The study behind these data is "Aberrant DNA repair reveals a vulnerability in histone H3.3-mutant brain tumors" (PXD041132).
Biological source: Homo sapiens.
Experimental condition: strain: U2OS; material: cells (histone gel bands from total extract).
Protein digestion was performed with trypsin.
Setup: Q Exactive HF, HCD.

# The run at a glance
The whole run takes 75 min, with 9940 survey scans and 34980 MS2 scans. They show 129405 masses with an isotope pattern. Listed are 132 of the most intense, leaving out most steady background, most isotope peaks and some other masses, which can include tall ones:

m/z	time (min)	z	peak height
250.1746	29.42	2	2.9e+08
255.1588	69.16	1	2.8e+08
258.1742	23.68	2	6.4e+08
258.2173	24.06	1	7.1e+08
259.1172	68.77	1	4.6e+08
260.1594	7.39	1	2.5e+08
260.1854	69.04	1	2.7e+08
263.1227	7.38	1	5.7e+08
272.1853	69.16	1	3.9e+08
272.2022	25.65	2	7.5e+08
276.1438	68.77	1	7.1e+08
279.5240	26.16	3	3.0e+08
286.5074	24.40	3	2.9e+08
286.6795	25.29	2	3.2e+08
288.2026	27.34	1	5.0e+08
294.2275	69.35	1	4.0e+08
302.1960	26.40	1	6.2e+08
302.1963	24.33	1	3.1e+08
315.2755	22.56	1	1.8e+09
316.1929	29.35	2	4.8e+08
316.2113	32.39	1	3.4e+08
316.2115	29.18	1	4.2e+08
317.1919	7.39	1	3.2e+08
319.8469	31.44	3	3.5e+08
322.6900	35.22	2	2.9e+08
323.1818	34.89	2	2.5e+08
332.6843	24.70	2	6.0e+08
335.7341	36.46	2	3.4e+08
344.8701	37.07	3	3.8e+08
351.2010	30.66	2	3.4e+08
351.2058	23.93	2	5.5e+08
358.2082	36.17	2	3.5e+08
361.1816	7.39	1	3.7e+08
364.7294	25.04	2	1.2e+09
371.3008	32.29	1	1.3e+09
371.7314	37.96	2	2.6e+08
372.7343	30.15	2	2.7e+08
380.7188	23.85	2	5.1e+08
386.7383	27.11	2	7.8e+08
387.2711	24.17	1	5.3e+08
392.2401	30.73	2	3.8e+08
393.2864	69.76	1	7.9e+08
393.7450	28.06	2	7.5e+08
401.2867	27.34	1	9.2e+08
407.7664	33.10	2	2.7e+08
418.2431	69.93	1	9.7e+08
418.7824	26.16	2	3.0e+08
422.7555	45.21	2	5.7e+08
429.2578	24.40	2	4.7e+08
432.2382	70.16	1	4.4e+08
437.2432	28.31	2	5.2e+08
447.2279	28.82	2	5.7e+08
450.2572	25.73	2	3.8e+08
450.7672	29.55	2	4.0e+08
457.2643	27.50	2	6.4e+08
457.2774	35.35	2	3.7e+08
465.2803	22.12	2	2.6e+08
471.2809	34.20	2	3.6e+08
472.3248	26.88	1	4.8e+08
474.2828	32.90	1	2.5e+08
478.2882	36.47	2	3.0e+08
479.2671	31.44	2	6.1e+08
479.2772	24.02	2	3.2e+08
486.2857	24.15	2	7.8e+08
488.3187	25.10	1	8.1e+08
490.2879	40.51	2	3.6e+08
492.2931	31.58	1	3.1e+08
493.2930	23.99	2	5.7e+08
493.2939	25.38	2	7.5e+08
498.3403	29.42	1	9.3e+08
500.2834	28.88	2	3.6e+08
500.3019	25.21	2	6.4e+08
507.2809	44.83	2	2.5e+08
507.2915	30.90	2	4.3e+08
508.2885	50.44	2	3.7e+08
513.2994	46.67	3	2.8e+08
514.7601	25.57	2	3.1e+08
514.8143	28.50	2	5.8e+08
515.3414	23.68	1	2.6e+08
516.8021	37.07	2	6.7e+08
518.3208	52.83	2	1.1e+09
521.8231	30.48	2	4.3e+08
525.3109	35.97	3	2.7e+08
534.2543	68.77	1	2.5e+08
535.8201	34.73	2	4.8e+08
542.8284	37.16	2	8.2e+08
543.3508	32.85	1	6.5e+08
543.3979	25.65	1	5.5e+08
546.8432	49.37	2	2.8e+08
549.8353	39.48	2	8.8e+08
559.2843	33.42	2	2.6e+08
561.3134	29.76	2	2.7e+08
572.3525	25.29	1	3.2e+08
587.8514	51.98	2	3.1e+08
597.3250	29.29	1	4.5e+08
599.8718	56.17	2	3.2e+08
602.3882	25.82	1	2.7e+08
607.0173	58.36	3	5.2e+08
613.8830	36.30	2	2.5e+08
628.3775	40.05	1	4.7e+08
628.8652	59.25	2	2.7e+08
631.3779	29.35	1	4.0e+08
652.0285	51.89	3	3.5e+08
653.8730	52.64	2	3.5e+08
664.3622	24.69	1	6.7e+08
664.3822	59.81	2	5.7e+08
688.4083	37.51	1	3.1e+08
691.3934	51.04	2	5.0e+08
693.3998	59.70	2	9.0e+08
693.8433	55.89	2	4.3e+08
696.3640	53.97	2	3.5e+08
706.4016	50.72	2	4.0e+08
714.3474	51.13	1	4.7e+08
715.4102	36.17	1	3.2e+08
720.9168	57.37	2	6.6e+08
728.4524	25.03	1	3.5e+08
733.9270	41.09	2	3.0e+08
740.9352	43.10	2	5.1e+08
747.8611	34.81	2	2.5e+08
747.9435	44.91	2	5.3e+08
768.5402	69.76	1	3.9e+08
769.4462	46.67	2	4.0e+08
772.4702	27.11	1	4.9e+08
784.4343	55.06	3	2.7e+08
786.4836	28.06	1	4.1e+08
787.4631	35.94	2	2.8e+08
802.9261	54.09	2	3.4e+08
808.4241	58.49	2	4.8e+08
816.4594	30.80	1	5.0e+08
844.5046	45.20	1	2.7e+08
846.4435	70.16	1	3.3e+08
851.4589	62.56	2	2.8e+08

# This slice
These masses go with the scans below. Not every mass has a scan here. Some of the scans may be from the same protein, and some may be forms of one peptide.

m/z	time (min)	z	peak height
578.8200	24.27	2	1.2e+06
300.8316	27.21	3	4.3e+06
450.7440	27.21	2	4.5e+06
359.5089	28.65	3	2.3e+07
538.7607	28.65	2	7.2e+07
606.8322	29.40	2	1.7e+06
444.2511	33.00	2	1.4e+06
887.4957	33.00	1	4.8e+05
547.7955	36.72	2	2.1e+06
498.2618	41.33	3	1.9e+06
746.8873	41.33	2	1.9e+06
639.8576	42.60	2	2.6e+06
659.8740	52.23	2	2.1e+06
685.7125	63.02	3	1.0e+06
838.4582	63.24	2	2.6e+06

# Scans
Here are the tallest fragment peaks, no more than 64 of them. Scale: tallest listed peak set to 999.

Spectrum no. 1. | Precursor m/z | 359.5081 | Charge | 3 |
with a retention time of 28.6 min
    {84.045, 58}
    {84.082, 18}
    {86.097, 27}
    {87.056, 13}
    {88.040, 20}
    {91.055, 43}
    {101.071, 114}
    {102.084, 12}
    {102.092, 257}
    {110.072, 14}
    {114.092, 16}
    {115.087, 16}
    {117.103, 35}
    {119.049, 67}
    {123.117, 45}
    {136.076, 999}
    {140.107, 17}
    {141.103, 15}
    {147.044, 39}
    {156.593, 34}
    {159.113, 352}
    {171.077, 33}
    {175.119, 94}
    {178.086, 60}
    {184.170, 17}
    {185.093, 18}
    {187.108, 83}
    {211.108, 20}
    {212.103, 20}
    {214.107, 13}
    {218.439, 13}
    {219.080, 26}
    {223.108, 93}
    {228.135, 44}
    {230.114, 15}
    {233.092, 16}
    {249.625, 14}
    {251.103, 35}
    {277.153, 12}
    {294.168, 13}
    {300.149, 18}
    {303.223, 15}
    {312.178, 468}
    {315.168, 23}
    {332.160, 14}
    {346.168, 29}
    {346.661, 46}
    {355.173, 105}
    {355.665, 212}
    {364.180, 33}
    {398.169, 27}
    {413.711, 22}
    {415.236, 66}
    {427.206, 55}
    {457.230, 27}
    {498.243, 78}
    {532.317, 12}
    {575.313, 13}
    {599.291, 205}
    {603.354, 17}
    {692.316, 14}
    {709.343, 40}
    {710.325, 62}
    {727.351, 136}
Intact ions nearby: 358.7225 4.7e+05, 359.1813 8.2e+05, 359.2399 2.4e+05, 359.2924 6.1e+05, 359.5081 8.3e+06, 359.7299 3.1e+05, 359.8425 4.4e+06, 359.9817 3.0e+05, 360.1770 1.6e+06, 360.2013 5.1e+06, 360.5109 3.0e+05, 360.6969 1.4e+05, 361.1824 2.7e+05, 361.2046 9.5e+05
Plausible peptides:
- YSVQTADHR [very high, 99%]
From: Fascin (FSCN1, Q16658)
What each peak is:
m/z 84.05: imm(Q-NH3)
m/z 88.04: imm(D)
m/z 101.07: imm(Q)
m/z 110.07: imm(H)
m/z 136.08: imm(Y)
m/z 156.59: y2++
m/z 159.11: int SV-CO
m/z 175.12: y1
m/z 187.11: int SV
m/z 212.10: int QT-H2O
m/z 214.11: y3++
m/z 223.11: a2
m/z 228.14: int VQ
m/z 230.11: int QT
m/z 233.09: b2-H2O
m/z 249.63: y4++
m/z 251.10: b2
m/z 294.17: y2-H2O
m/z 300.15: y5++
m/z 312.18: y2
m/z 315.17: int SVQ
m/z 332.16: b3-H2O
m/z 355.17: y6-H2O++
m/z 355.67: y6-NH3++
m/z 364.18: y6++
m/z 413.71: y7++
m/z 427.21: y3
m/z 457.23: y8++
m/z 498.24: y4
m/z 599.29: y5
m/z 709.34: y6-H2O
m/z 710.33: y6-NH3
m/z 727.35: y6

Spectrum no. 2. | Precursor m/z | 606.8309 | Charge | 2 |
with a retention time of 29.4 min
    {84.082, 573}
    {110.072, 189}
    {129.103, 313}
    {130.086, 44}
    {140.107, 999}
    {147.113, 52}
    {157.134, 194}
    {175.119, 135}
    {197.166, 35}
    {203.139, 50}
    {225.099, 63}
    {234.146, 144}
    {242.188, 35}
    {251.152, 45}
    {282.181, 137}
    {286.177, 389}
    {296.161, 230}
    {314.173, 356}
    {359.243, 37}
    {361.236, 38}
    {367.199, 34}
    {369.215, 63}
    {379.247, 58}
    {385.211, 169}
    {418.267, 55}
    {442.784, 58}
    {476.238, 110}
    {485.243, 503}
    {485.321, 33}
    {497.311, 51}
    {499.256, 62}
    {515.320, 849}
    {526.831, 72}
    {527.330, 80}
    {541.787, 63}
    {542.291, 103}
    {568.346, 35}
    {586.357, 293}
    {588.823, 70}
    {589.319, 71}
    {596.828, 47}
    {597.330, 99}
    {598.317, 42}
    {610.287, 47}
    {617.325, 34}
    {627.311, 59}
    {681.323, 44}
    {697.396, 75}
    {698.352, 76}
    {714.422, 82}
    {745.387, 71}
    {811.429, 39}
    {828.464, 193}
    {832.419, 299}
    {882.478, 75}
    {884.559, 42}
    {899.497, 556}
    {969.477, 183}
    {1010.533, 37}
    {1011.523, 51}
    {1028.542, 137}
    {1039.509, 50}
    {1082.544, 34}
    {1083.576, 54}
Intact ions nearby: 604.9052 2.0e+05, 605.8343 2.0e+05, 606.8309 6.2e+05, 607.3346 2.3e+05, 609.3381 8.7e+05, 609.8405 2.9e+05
Plausible peptides:
- K[+56.0262]EANQAPK[+56.0262]SK [high, 90%]
From: Leucine-rich repeat-containing protein 59 (LRRC59, Q96AG4)
What each peak is:
m/z 84.08: imm(K-NH3)
m/z 129.10: y1-H2O
m/z 130.09: y1-NH3
m/z 147.11: y1
m/z 157.13: a1
m/z 234.15: y2
m/z 282.18: int PK[+56.0262]
m/z 286.18: a2
m/z 296.16: b2-H2O
m/z 314.17: b2
m/z 367.20: b3-H2O
m/z 369.22: int PK[+56.0262]S
m/z 385.21: b3
m/z 418.27: y3
m/z 497.31: y4-H2O
m/z 499.26: b4
m/z 515.32: y4
m/z 568.35: y5-H2O
m/z 586.36: y5
m/z 598.32: parent-NH3++
m/z 610.29: b5-NH3
m/z 627.31: b5
m/z 681.32: b6-NH3
m/z 697.40: y6-NH3
m/z 698.35: b6
m/z 714.42: y6
m/z 811.43: y7-NH3
m/z 828.46: y7
m/z 882.48: y8-NH3
m/z 899.50: y8
m/z 1010.53: y9-H2O
m/z 1011.52: y9-NH3
m/z 1028.54: y9

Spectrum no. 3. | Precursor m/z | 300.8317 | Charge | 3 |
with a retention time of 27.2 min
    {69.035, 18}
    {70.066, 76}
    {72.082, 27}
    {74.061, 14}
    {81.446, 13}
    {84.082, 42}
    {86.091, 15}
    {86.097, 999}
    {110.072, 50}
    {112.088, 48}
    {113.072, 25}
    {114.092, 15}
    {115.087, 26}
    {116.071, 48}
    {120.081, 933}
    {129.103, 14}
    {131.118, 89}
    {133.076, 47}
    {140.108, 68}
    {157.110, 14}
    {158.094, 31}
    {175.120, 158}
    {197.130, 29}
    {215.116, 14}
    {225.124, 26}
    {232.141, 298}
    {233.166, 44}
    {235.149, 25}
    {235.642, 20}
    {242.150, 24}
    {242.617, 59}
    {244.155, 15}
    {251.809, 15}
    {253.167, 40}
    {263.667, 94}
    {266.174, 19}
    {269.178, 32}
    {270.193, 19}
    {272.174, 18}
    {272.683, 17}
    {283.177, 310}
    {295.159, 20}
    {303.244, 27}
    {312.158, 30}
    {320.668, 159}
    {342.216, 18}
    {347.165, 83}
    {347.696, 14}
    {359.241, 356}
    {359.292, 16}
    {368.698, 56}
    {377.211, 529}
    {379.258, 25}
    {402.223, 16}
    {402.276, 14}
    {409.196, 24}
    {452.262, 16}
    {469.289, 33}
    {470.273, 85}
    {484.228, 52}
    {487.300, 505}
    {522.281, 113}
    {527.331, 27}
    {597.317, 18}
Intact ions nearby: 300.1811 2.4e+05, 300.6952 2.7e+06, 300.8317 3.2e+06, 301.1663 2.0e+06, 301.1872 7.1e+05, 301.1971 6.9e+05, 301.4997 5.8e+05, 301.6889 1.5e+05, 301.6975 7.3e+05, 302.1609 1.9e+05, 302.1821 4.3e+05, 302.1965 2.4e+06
Plausible peptides:
- FLRHDGR [very high, 99%]
From: Fascin (FSCN1, Q16658)
What each peak is:
m/z 86.10: imm(L/I)
m/z 110.07: imm(H)
m/z 112.09: imm(R-NH3)
m/z 120.08: imm(F)
m/z 157.11: y1-H2O
m/z 158.09: y1-NH3
m/z 175.12: y1
m/z 215.12: y2-NH3
m/z 232.14: y2
m/z 233.17: a2
m/z 242.62: y4++
m/z 251.81: y6+++
m/z 270.19: int LR
m/z 295.16: parent-NH3+++
m/z 312.16: y5-NH3++
m/z 320.67: y5++
m/z 347.17: y3
m/z 368.70: y6-NH3++
m/z 377.21: y6++
m/z 409.20: int RHD
m/z 484.23: y4
m/z 522.28: int LRHD

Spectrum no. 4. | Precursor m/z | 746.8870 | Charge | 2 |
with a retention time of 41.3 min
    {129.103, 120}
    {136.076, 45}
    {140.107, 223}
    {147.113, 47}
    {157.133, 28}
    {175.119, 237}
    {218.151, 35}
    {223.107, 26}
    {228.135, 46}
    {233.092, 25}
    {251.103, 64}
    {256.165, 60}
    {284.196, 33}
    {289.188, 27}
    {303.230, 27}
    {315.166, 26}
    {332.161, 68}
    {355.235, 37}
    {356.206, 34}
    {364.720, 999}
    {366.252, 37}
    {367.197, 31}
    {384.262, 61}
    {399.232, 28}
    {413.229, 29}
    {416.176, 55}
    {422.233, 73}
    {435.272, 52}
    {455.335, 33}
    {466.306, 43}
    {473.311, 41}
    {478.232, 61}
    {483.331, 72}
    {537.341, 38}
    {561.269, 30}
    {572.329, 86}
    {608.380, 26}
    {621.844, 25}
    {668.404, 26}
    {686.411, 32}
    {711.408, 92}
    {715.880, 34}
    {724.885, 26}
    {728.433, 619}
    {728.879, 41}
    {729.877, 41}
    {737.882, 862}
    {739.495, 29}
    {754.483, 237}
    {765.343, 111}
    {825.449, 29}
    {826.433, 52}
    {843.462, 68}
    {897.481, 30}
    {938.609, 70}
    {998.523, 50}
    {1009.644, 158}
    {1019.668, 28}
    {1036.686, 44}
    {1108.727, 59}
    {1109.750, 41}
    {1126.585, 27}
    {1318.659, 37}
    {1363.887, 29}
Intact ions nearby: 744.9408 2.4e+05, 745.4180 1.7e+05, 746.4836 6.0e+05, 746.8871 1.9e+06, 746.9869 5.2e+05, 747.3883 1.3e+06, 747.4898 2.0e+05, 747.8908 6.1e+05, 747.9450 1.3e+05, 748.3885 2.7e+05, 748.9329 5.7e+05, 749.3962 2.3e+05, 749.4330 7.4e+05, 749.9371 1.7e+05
Against scan 1, this peptide measures about 416.26 Da heavier. The peaks in common include that scan's b2 and y1. Moved by the same mass, divided by the ion's charge: scan 1's y2 to 728.43 (y5 here), y3 to 843.46 (y6 here), y3++ to 422.23 (y6++ here), y7++ to 621.84 (y10++ here).
Plausible peptides:
- YSVQTADHRFLR [very high, 99%]
From: Fascin (FSCN1, Q16658)
What each peak is:
m/z 136.08: imm(Y)
m/z 175.12: y1
m/z 223.11: a2
m/z 228.14: int VQ
m/z 233.09: b2-H2O
m/z 251.10: b2
m/z 315.17: int SVQ
m/z 332.16: b3-H2O
m/z 413.23: y6-H2O++
m/z 416.18: int QTAD
m/z 422.23: y6++
m/z 435.27: y3
m/z 478.23: b4
m/z 561.27: b5-H2O
m/z 621.84: y10++
m/z 711.41: y5-NH3
m/z 728.43: y5
m/z 737.88: parent-H2O++
m/z 765.34: b7
m/z 825.45: y6-H2O
m/z 826.43: y6-NH3
m/z 843.46: y6
m/z 998.52: y8-NH3
m/z 1126.59: y9-NH3
m/z 1318.66: b11

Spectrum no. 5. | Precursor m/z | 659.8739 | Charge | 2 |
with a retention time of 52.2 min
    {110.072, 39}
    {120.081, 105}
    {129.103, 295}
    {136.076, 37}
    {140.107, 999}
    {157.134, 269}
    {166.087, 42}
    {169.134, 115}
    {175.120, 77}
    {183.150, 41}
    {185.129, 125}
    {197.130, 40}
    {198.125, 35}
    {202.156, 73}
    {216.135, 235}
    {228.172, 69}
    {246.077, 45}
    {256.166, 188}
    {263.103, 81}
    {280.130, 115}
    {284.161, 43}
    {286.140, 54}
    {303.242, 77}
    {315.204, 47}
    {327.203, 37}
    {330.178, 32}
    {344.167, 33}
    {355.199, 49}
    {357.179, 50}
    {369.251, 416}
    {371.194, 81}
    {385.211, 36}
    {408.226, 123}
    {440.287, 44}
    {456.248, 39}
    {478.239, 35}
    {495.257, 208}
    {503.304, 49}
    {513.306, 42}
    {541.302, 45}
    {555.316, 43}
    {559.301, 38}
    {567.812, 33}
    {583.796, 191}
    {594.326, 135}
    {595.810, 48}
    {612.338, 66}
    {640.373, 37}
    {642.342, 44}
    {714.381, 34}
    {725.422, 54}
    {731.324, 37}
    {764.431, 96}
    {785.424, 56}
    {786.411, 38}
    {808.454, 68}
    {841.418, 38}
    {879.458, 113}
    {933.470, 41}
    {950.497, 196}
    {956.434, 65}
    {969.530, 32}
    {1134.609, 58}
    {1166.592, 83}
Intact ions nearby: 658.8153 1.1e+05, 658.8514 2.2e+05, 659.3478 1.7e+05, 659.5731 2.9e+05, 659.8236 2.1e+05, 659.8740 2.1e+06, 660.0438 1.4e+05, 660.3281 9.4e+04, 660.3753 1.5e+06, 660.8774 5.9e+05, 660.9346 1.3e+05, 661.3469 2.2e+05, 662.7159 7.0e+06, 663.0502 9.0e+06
Plausible peptides:
- LAK[+56.0262]ADGIVSKNF [high, 90%]
From: Small ribosomal subunit protein eS21 (RPS21, P63220)
What each peak is:
m/z 120.08: imm(F)
m/z 157.13: a2
m/z 166.09: y1
m/z 185.13: b2
m/z 263.10: y2-NH3
m/z 280.13: y2
m/z 286.14: int DGI
m/z 315.20: int VSK
m/z 327.20: int AK[+56.0262]A
m/z 330.18: int SKN
m/z 357.18: int ADGI
m/z 369.25: b3
m/z 371.19: int K[+56.0262]AD
m/z 385.21: int DGIV
m/z 408.23: y3
m/z 440.29: b4
m/z 495.26: y4
m/z 555.32: b5
m/z 559.30: y10-NH3++
m/z 567.81: y10++
m/z 594.33: y5
m/z 612.34: b6
m/z 725.42: b7
m/z 764.43: y7
m/z 879.46: y8
m/z 933.47: y9-NH3
m/z 950.50: y9
m/z 1134.61: y10

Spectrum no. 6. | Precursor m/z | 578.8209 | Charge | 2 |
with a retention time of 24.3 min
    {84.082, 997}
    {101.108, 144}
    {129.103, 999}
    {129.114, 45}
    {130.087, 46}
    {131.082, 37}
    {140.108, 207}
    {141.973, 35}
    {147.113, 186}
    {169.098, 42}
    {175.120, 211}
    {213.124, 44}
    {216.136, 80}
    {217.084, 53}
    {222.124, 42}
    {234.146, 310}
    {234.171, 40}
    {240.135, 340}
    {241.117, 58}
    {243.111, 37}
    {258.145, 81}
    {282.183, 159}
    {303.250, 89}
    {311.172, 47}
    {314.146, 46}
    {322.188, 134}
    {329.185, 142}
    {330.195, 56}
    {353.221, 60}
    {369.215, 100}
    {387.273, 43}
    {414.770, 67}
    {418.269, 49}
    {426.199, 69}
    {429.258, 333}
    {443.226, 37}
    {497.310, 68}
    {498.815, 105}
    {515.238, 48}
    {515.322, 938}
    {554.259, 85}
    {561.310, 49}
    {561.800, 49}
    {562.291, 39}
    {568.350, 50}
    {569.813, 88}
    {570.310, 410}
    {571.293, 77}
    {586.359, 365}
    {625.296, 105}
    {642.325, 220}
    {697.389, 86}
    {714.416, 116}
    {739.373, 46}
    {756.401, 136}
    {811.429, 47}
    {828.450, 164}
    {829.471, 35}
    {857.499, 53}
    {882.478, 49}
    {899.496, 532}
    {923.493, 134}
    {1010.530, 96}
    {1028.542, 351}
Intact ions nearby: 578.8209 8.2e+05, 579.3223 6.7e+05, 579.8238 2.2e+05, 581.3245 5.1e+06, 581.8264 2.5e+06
Compared with scan 2, the neutral mass is about 56.02 Da lighter. Recurring here: that scan's y2, y3, y4, y5, y6, y7, y8 and y9. Shifted by that mass: that scan's b2 to 258.15, b3 to 329.19, b4 to 443.23, b5 to 571.29, b6 to 642.33.
Plausible peptides:
- KEANQAPK[+56.0262]SK [high, 90%]
From: Leucine-rich repeat-containing protein 59 (LRRC59, Q96AG4)
What each peak is:
m/z 84.08: imm(K-NH3)
m/z 101.11: a1
m/z 129.10: y1-H2O
m/z 130.09: y1-NH3
m/z 147.11: y1
m/z 169.10: int AP
m/z 216.14: y2-H2O
m/z 234.15: y2
m/z 240.14: b2-H2O
m/z 241.12: b2-NH3
m/z 243.11: int NQ
m/z 258.15: b2
m/z 282.18: int PK[+56.0262]
m/z 311.17: b3-H2O
m/z 314.15: int ANQ
m/z 329.19: b3
m/z 353.22: int APK[+56.0262]
m/z 369.22: int PK[+56.0262]S
m/z 418.27: y3
m/z 426.20: b4-NH3
m/z 443.23: b4
m/z 497.31: y4-H2O
m/z 515.32: y4
m/z 554.26: b5-NH3
m/z 568.35: y5-H2O
m/z 569.81: parent-H2O++
m/z 570.31: parent-NH3++
m/z 571.29: b5
m/z 586.36: y5
m/z 625.30: b6-NH3
m/z 642.33: b6
m/z 697.39: y6-NH3
m/z 714.42: y6
m/z 739.37: b7
m/z 811.43: y7-NH3
m/z 828.45: y7
m/z 882.48: y8-NH3
m/z 899.50: y8
m/z 923.49: b8
m/z 1010.53: b9
m/z 1028.54: y9

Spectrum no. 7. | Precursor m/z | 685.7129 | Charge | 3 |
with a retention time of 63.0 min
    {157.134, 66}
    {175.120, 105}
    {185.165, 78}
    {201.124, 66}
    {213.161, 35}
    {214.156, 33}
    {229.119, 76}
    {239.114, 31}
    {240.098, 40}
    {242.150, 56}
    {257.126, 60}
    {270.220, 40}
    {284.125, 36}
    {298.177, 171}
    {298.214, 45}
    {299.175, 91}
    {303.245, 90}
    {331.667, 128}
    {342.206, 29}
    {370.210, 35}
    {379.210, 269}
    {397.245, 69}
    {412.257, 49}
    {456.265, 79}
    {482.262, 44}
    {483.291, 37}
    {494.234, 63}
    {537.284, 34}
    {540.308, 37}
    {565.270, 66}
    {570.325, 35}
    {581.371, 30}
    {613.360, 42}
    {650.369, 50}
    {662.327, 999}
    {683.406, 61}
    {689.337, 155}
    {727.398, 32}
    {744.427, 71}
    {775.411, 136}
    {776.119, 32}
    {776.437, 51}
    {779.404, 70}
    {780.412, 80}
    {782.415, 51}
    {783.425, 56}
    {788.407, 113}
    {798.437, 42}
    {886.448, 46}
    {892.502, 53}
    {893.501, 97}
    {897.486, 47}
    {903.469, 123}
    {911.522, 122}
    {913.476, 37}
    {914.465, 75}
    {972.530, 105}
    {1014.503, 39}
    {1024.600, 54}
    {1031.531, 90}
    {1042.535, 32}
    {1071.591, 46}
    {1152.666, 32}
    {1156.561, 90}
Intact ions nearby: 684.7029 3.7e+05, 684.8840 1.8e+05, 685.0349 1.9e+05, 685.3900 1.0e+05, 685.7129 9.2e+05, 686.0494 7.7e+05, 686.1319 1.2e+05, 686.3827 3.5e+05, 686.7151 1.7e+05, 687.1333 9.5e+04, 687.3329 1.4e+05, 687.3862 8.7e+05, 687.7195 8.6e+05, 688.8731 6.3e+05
Plausible peptides:
- LDLSK[+56.0262]NK[+56.0262]LQQLPADFGR [high, 90%]
From: Leucine-rich repeat-containing protein 59 (LRRC59, Q96AG4)
What each peak is:
m/z 175.12: y1
m/z 201.12: a2
m/z 214.16: int LQ-CO
m/z 229.12: b2
m/z 242.15: int LQ
m/z 257.13: int QQ
m/z 270.22: int K[+56.0262]L-CO
m/z 284.13: int PAD
m/z 298.18: b5-H2O++
m/z 298.21: int K[+56.0262]L
m/z 299.18: int K[+56.0262]N
m/z 331.67: y6++
m/z 342.21: b3
m/z 370.21: int LQQ
m/z 379.21: y3
m/z 412.26: int NK[+56.0262]L
m/z 456.27: b7++
m/z 483.29: int K[+56.0262]NK[+56.0262]
m/z 494.23: y4
m/z 565.27: y5
m/z 570.33: int SK[+56.0262]NK[+56.0262]
m/z 613.36: b5
m/z 662.33: y6
m/z 727.40: b6
m/z 775.41: y7
m/z 886.45: y8-NH3
m/z 903.47: y8
m/z 911.52: b7
m/z 1014.50: y9-NH3
m/z 1024.60: b8
m/z 1031.53: y9
m/z 1152.67: b9

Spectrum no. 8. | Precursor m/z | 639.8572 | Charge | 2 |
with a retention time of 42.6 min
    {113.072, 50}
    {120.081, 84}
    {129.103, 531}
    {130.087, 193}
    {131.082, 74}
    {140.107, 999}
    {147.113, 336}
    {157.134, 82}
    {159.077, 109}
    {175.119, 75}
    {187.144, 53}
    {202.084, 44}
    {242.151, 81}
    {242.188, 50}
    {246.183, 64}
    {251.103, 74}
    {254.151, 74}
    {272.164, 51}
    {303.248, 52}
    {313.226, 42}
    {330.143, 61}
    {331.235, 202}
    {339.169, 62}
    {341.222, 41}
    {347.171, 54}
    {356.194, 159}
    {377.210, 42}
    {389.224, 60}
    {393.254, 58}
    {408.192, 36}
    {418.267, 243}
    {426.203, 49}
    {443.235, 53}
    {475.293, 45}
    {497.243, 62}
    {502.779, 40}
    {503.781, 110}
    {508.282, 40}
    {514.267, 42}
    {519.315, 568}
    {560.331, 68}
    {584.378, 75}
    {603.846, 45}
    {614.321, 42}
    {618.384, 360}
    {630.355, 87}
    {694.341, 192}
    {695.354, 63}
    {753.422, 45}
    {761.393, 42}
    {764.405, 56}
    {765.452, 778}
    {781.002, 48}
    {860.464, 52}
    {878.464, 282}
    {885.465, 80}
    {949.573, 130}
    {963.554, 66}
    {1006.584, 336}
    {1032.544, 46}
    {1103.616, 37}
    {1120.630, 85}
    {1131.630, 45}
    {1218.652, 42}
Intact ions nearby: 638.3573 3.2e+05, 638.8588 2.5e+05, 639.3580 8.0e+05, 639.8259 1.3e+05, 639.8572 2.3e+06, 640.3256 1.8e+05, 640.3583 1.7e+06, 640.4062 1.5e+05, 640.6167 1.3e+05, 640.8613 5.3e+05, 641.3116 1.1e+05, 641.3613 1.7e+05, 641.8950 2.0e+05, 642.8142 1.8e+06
Plausible peptides:
- ASNGK[+56.0262]FVTSK[+56.0262]K [high, 90%]
From: Fascin (FSCN1, Q16658)
What each peak is:
m/z 120.08: imm(F)
m/z 129.10: y1-H2O
m/z 130.09: y1-NH3
m/z 131.08: a2
m/z 147.11: y1
m/z 159.08: b2
m/z 202.08: int SN
m/z 242.15: int GK[+56.0262]
m/z 254.15: int SK[+56.0262]-H2O
m/z 272.16: int SK[+56.0262]
m/z 313.23: y2-H2O
m/z 330.14: b4
m/z 331.24: y2
m/z 356.19: int NGK[+56.0262]
m/z 418.27: y3
m/z 475.29: y7++
m/z 514.27: b5
m/z 519.32: y4
m/z 618.38: y5
m/z 765.45: y6
m/z 949.57: y7
m/z 1103.62: y9-NH3
m/z 1120.63: y9

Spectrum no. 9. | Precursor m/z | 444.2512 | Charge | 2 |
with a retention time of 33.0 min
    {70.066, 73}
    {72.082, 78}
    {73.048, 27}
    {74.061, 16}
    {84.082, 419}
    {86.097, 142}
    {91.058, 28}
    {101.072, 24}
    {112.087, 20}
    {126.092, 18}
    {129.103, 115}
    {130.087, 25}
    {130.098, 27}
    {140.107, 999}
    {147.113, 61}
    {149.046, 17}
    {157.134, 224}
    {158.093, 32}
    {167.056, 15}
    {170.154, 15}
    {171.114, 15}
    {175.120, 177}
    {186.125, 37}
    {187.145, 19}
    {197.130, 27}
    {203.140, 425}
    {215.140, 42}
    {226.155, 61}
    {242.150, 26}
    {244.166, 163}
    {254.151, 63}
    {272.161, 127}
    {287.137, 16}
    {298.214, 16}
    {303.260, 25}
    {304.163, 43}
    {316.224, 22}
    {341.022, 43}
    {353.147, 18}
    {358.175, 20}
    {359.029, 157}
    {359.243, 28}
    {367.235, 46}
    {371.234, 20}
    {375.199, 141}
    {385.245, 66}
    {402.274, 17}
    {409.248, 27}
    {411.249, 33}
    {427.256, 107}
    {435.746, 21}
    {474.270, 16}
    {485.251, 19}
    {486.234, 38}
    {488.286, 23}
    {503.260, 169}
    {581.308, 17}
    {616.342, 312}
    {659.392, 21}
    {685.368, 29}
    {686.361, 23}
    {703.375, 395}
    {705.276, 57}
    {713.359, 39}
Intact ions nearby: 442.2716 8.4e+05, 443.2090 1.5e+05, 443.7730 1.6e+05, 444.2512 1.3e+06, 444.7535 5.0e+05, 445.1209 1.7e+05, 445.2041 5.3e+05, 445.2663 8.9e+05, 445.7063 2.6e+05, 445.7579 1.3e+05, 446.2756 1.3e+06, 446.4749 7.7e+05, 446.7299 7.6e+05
Plausible peptides:
- K[+56.0262]SLQAER [high, 85%]
From: Arginine--tRNA ligase, cytoplasmic (RARS1, P54136)
What each peak is:
m/z 86.10: imm(L/I)
m/z 101.07: imm(Q)
m/z 112.09: imm(R-NH3)
m/z 157.13: a1
m/z 158.09: y1-NH3
m/z 175.12: y1
m/z 242.15: int LQ
m/z 244.17: a2
m/z 254.15: b2-H2O
m/z 272.16: b2
m/z 287.14: y2-NH3
m/z 304.16: y2
m/z 358.18: y3-NH3
m/z 367.24: b3-H2O
m/z 375.20: y3
m/z 385.25: b3
m/z 485.25: y4-H2O
m/z 486.23: y4-NH3
m/z 503.26: y4
m/z 616.34: y5
m/z 685.37: y6-H2O
m/z 703.38: y6

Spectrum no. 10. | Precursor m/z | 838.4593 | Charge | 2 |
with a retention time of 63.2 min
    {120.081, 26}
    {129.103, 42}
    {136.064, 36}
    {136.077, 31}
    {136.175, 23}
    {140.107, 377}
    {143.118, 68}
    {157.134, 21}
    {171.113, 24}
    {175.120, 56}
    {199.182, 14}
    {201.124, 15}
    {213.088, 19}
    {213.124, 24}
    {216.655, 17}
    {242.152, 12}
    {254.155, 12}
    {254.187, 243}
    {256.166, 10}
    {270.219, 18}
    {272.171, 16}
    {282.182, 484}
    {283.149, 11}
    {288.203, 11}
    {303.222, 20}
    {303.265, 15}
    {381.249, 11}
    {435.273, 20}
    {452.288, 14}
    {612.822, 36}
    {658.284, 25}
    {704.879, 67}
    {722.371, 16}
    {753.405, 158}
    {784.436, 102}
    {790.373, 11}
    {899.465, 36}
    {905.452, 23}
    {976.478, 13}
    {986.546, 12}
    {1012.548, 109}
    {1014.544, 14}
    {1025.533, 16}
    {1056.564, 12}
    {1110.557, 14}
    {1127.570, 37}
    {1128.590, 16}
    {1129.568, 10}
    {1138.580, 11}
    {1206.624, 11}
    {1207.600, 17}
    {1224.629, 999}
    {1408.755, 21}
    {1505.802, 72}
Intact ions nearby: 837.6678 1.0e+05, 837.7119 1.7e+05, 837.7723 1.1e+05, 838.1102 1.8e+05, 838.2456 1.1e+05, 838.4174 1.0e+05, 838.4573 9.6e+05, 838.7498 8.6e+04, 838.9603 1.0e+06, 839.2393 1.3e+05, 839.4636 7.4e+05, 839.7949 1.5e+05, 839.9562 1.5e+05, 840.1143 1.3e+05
Plausible peptides:
- AVPK[+56.0262]PDLDSYVFLR [high, 90%]
From: DNA replication complex GINS protein SLD5 (GINS4, Q9BRT9)
What each peak is:
m/z 120.08: imm(F)
m/z 136.08: imm(Y)
m/z 143.12: a2
m/z 171.11: b2
m/z 175.12: y1
m/z 213.09: int PD
m/z 254.19: int PK[+56.0262]-CO
m/z 282.18: int PK[+56.0262]
m/z 288.20: y2
m/z 381.25: int VPK[+56.0262]
m/z 435.27: y3
m/z 452.29: b4
m/z 612.82: y10++
m/z 704.88: y11++
m/z 722.37: int PK[+56.0262]PDLD
m/z 753.41: y12++
m/z 784.44: y6
m/z 899.47: y7
m/z 1012.55: y8
m/z 1110.56: y9-NH3
m/z 1127.57: y9
m/z 1206.62: y10-H2O
m/z 1207.60: y10-NH3
m/z 1224.63: y10
m/z 1408.76: y11
m/z 1505.80: y12

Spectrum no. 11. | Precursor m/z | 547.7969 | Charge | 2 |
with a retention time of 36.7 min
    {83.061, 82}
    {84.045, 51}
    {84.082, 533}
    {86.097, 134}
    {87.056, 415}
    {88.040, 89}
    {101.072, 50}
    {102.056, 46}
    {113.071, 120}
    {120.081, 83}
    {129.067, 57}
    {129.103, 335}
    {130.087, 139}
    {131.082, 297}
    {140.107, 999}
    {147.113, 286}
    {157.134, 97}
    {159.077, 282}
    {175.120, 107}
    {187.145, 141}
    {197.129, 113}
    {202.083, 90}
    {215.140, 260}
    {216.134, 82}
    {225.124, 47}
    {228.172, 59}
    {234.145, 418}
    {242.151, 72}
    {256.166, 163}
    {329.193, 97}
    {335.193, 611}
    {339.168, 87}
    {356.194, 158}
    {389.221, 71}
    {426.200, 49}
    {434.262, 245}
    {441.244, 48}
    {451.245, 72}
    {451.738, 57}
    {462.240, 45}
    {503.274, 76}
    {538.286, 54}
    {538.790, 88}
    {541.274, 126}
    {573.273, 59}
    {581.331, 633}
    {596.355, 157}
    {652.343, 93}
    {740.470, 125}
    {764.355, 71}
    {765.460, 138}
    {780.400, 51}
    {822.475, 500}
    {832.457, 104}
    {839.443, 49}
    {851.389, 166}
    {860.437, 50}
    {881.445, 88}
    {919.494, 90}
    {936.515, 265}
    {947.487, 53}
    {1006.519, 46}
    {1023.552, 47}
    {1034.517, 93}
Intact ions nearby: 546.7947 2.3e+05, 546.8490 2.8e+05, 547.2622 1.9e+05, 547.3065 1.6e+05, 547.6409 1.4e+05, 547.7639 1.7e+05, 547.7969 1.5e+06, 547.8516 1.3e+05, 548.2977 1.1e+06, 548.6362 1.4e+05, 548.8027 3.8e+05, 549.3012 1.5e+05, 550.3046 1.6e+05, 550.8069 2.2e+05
Relative to scan 8, this peptide measures about 184.12 Da lighter. Shared peaks include scan 8's b2 and y1. Shifted by that mass: that scan's y3 to 234.15 (y2 here), y4 to 335.19 (y3 here), y5 to 434.26 (y4 here), y6 to 581.33 (y5 here), y9 to 936.52 (y8 here).
Plausible peptides:
- ASNGK[+56.0262]FVTSK [high, 90%]
From: Fascin (FSCN1, Q16658)
What each peak is:
m/z 84.08: imm(K-NH3)
m/z 87.06: imm(N)
m/z 120.08: imm(F)
m/z 129.10: y1-H2O
m/z 130.09: y1-NH3
m/z 131.08: a2
m/z 147.11: y1
m/z 159.08: b2
m/z 202.08: int SN
m/z 216.13: y2-H2O
m/z 234.15: y2
m/z 242.15: int GK[+56.0262]
m/z 335.19: y3
m/z 356.19: int NGK[+56.0262]
m/z 389.22: int GK[+56.0262]F
m/z 434.26: y4
m/z 503.27: y9-H2O++
m/z 538.79: parent-H2O++
m/z 581.33: y5
m/z 822.48: y7
m/z 919.49: y8-NH3
m/z 936.52: y8
m/z 1006.52: y9-NH3
m/z 1023.55: y9

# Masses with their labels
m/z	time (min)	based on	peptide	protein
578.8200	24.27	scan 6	KEANQAPK[+56.0262]SK	LRRC59
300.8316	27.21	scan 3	FLRHDGR	FSCN1
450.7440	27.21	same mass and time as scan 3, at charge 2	FLRHDGR	FSCN1
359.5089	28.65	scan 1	YSVQTADHR	FSCN1
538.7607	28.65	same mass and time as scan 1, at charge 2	YSVQTADHR	FSCN1
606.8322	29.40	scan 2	K[+56.0262]EANQAPK[+56.0262]SK	LRRC59
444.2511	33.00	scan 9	K[+56.0262]SLQAER	RARS1
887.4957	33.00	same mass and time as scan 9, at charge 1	K[+56.0262]SLQAER	RARS1
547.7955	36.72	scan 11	ASNGK[+56.0262]FVTSK	FSCN1
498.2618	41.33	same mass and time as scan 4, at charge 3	YSVQTADHRFLR	FSCN1
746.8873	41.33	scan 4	YSVQTADHRFLR	FSCN1
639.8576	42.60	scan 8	ASNGK[+56.0262]FVTSK[+56.0262]K	FSCN1
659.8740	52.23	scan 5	LAK[+56.0262]ADGIVSKNF	RPS21
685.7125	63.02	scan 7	LDLSK[+56.0262]NK[+56.0262]LQQLPADFGR	LRRC59
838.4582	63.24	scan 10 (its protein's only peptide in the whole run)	AVPK[+56.0262]PDLDSYVFLR	GINS4 (rests on one peptide)

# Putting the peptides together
- Scans 1, 3, 4, 8 and 11: 5 peptides of Fascin (FSCN1, Q16658). These scans cover residues 186-201 and 349-359 of its 493 residues.
- Scans 2, 6 and 7: 2 peptides of Leucine-rich repeat-containing protein 59 (LRRC59, Q96AG4). These scans cover residues 67-83 and 219-228 of its 307 residues.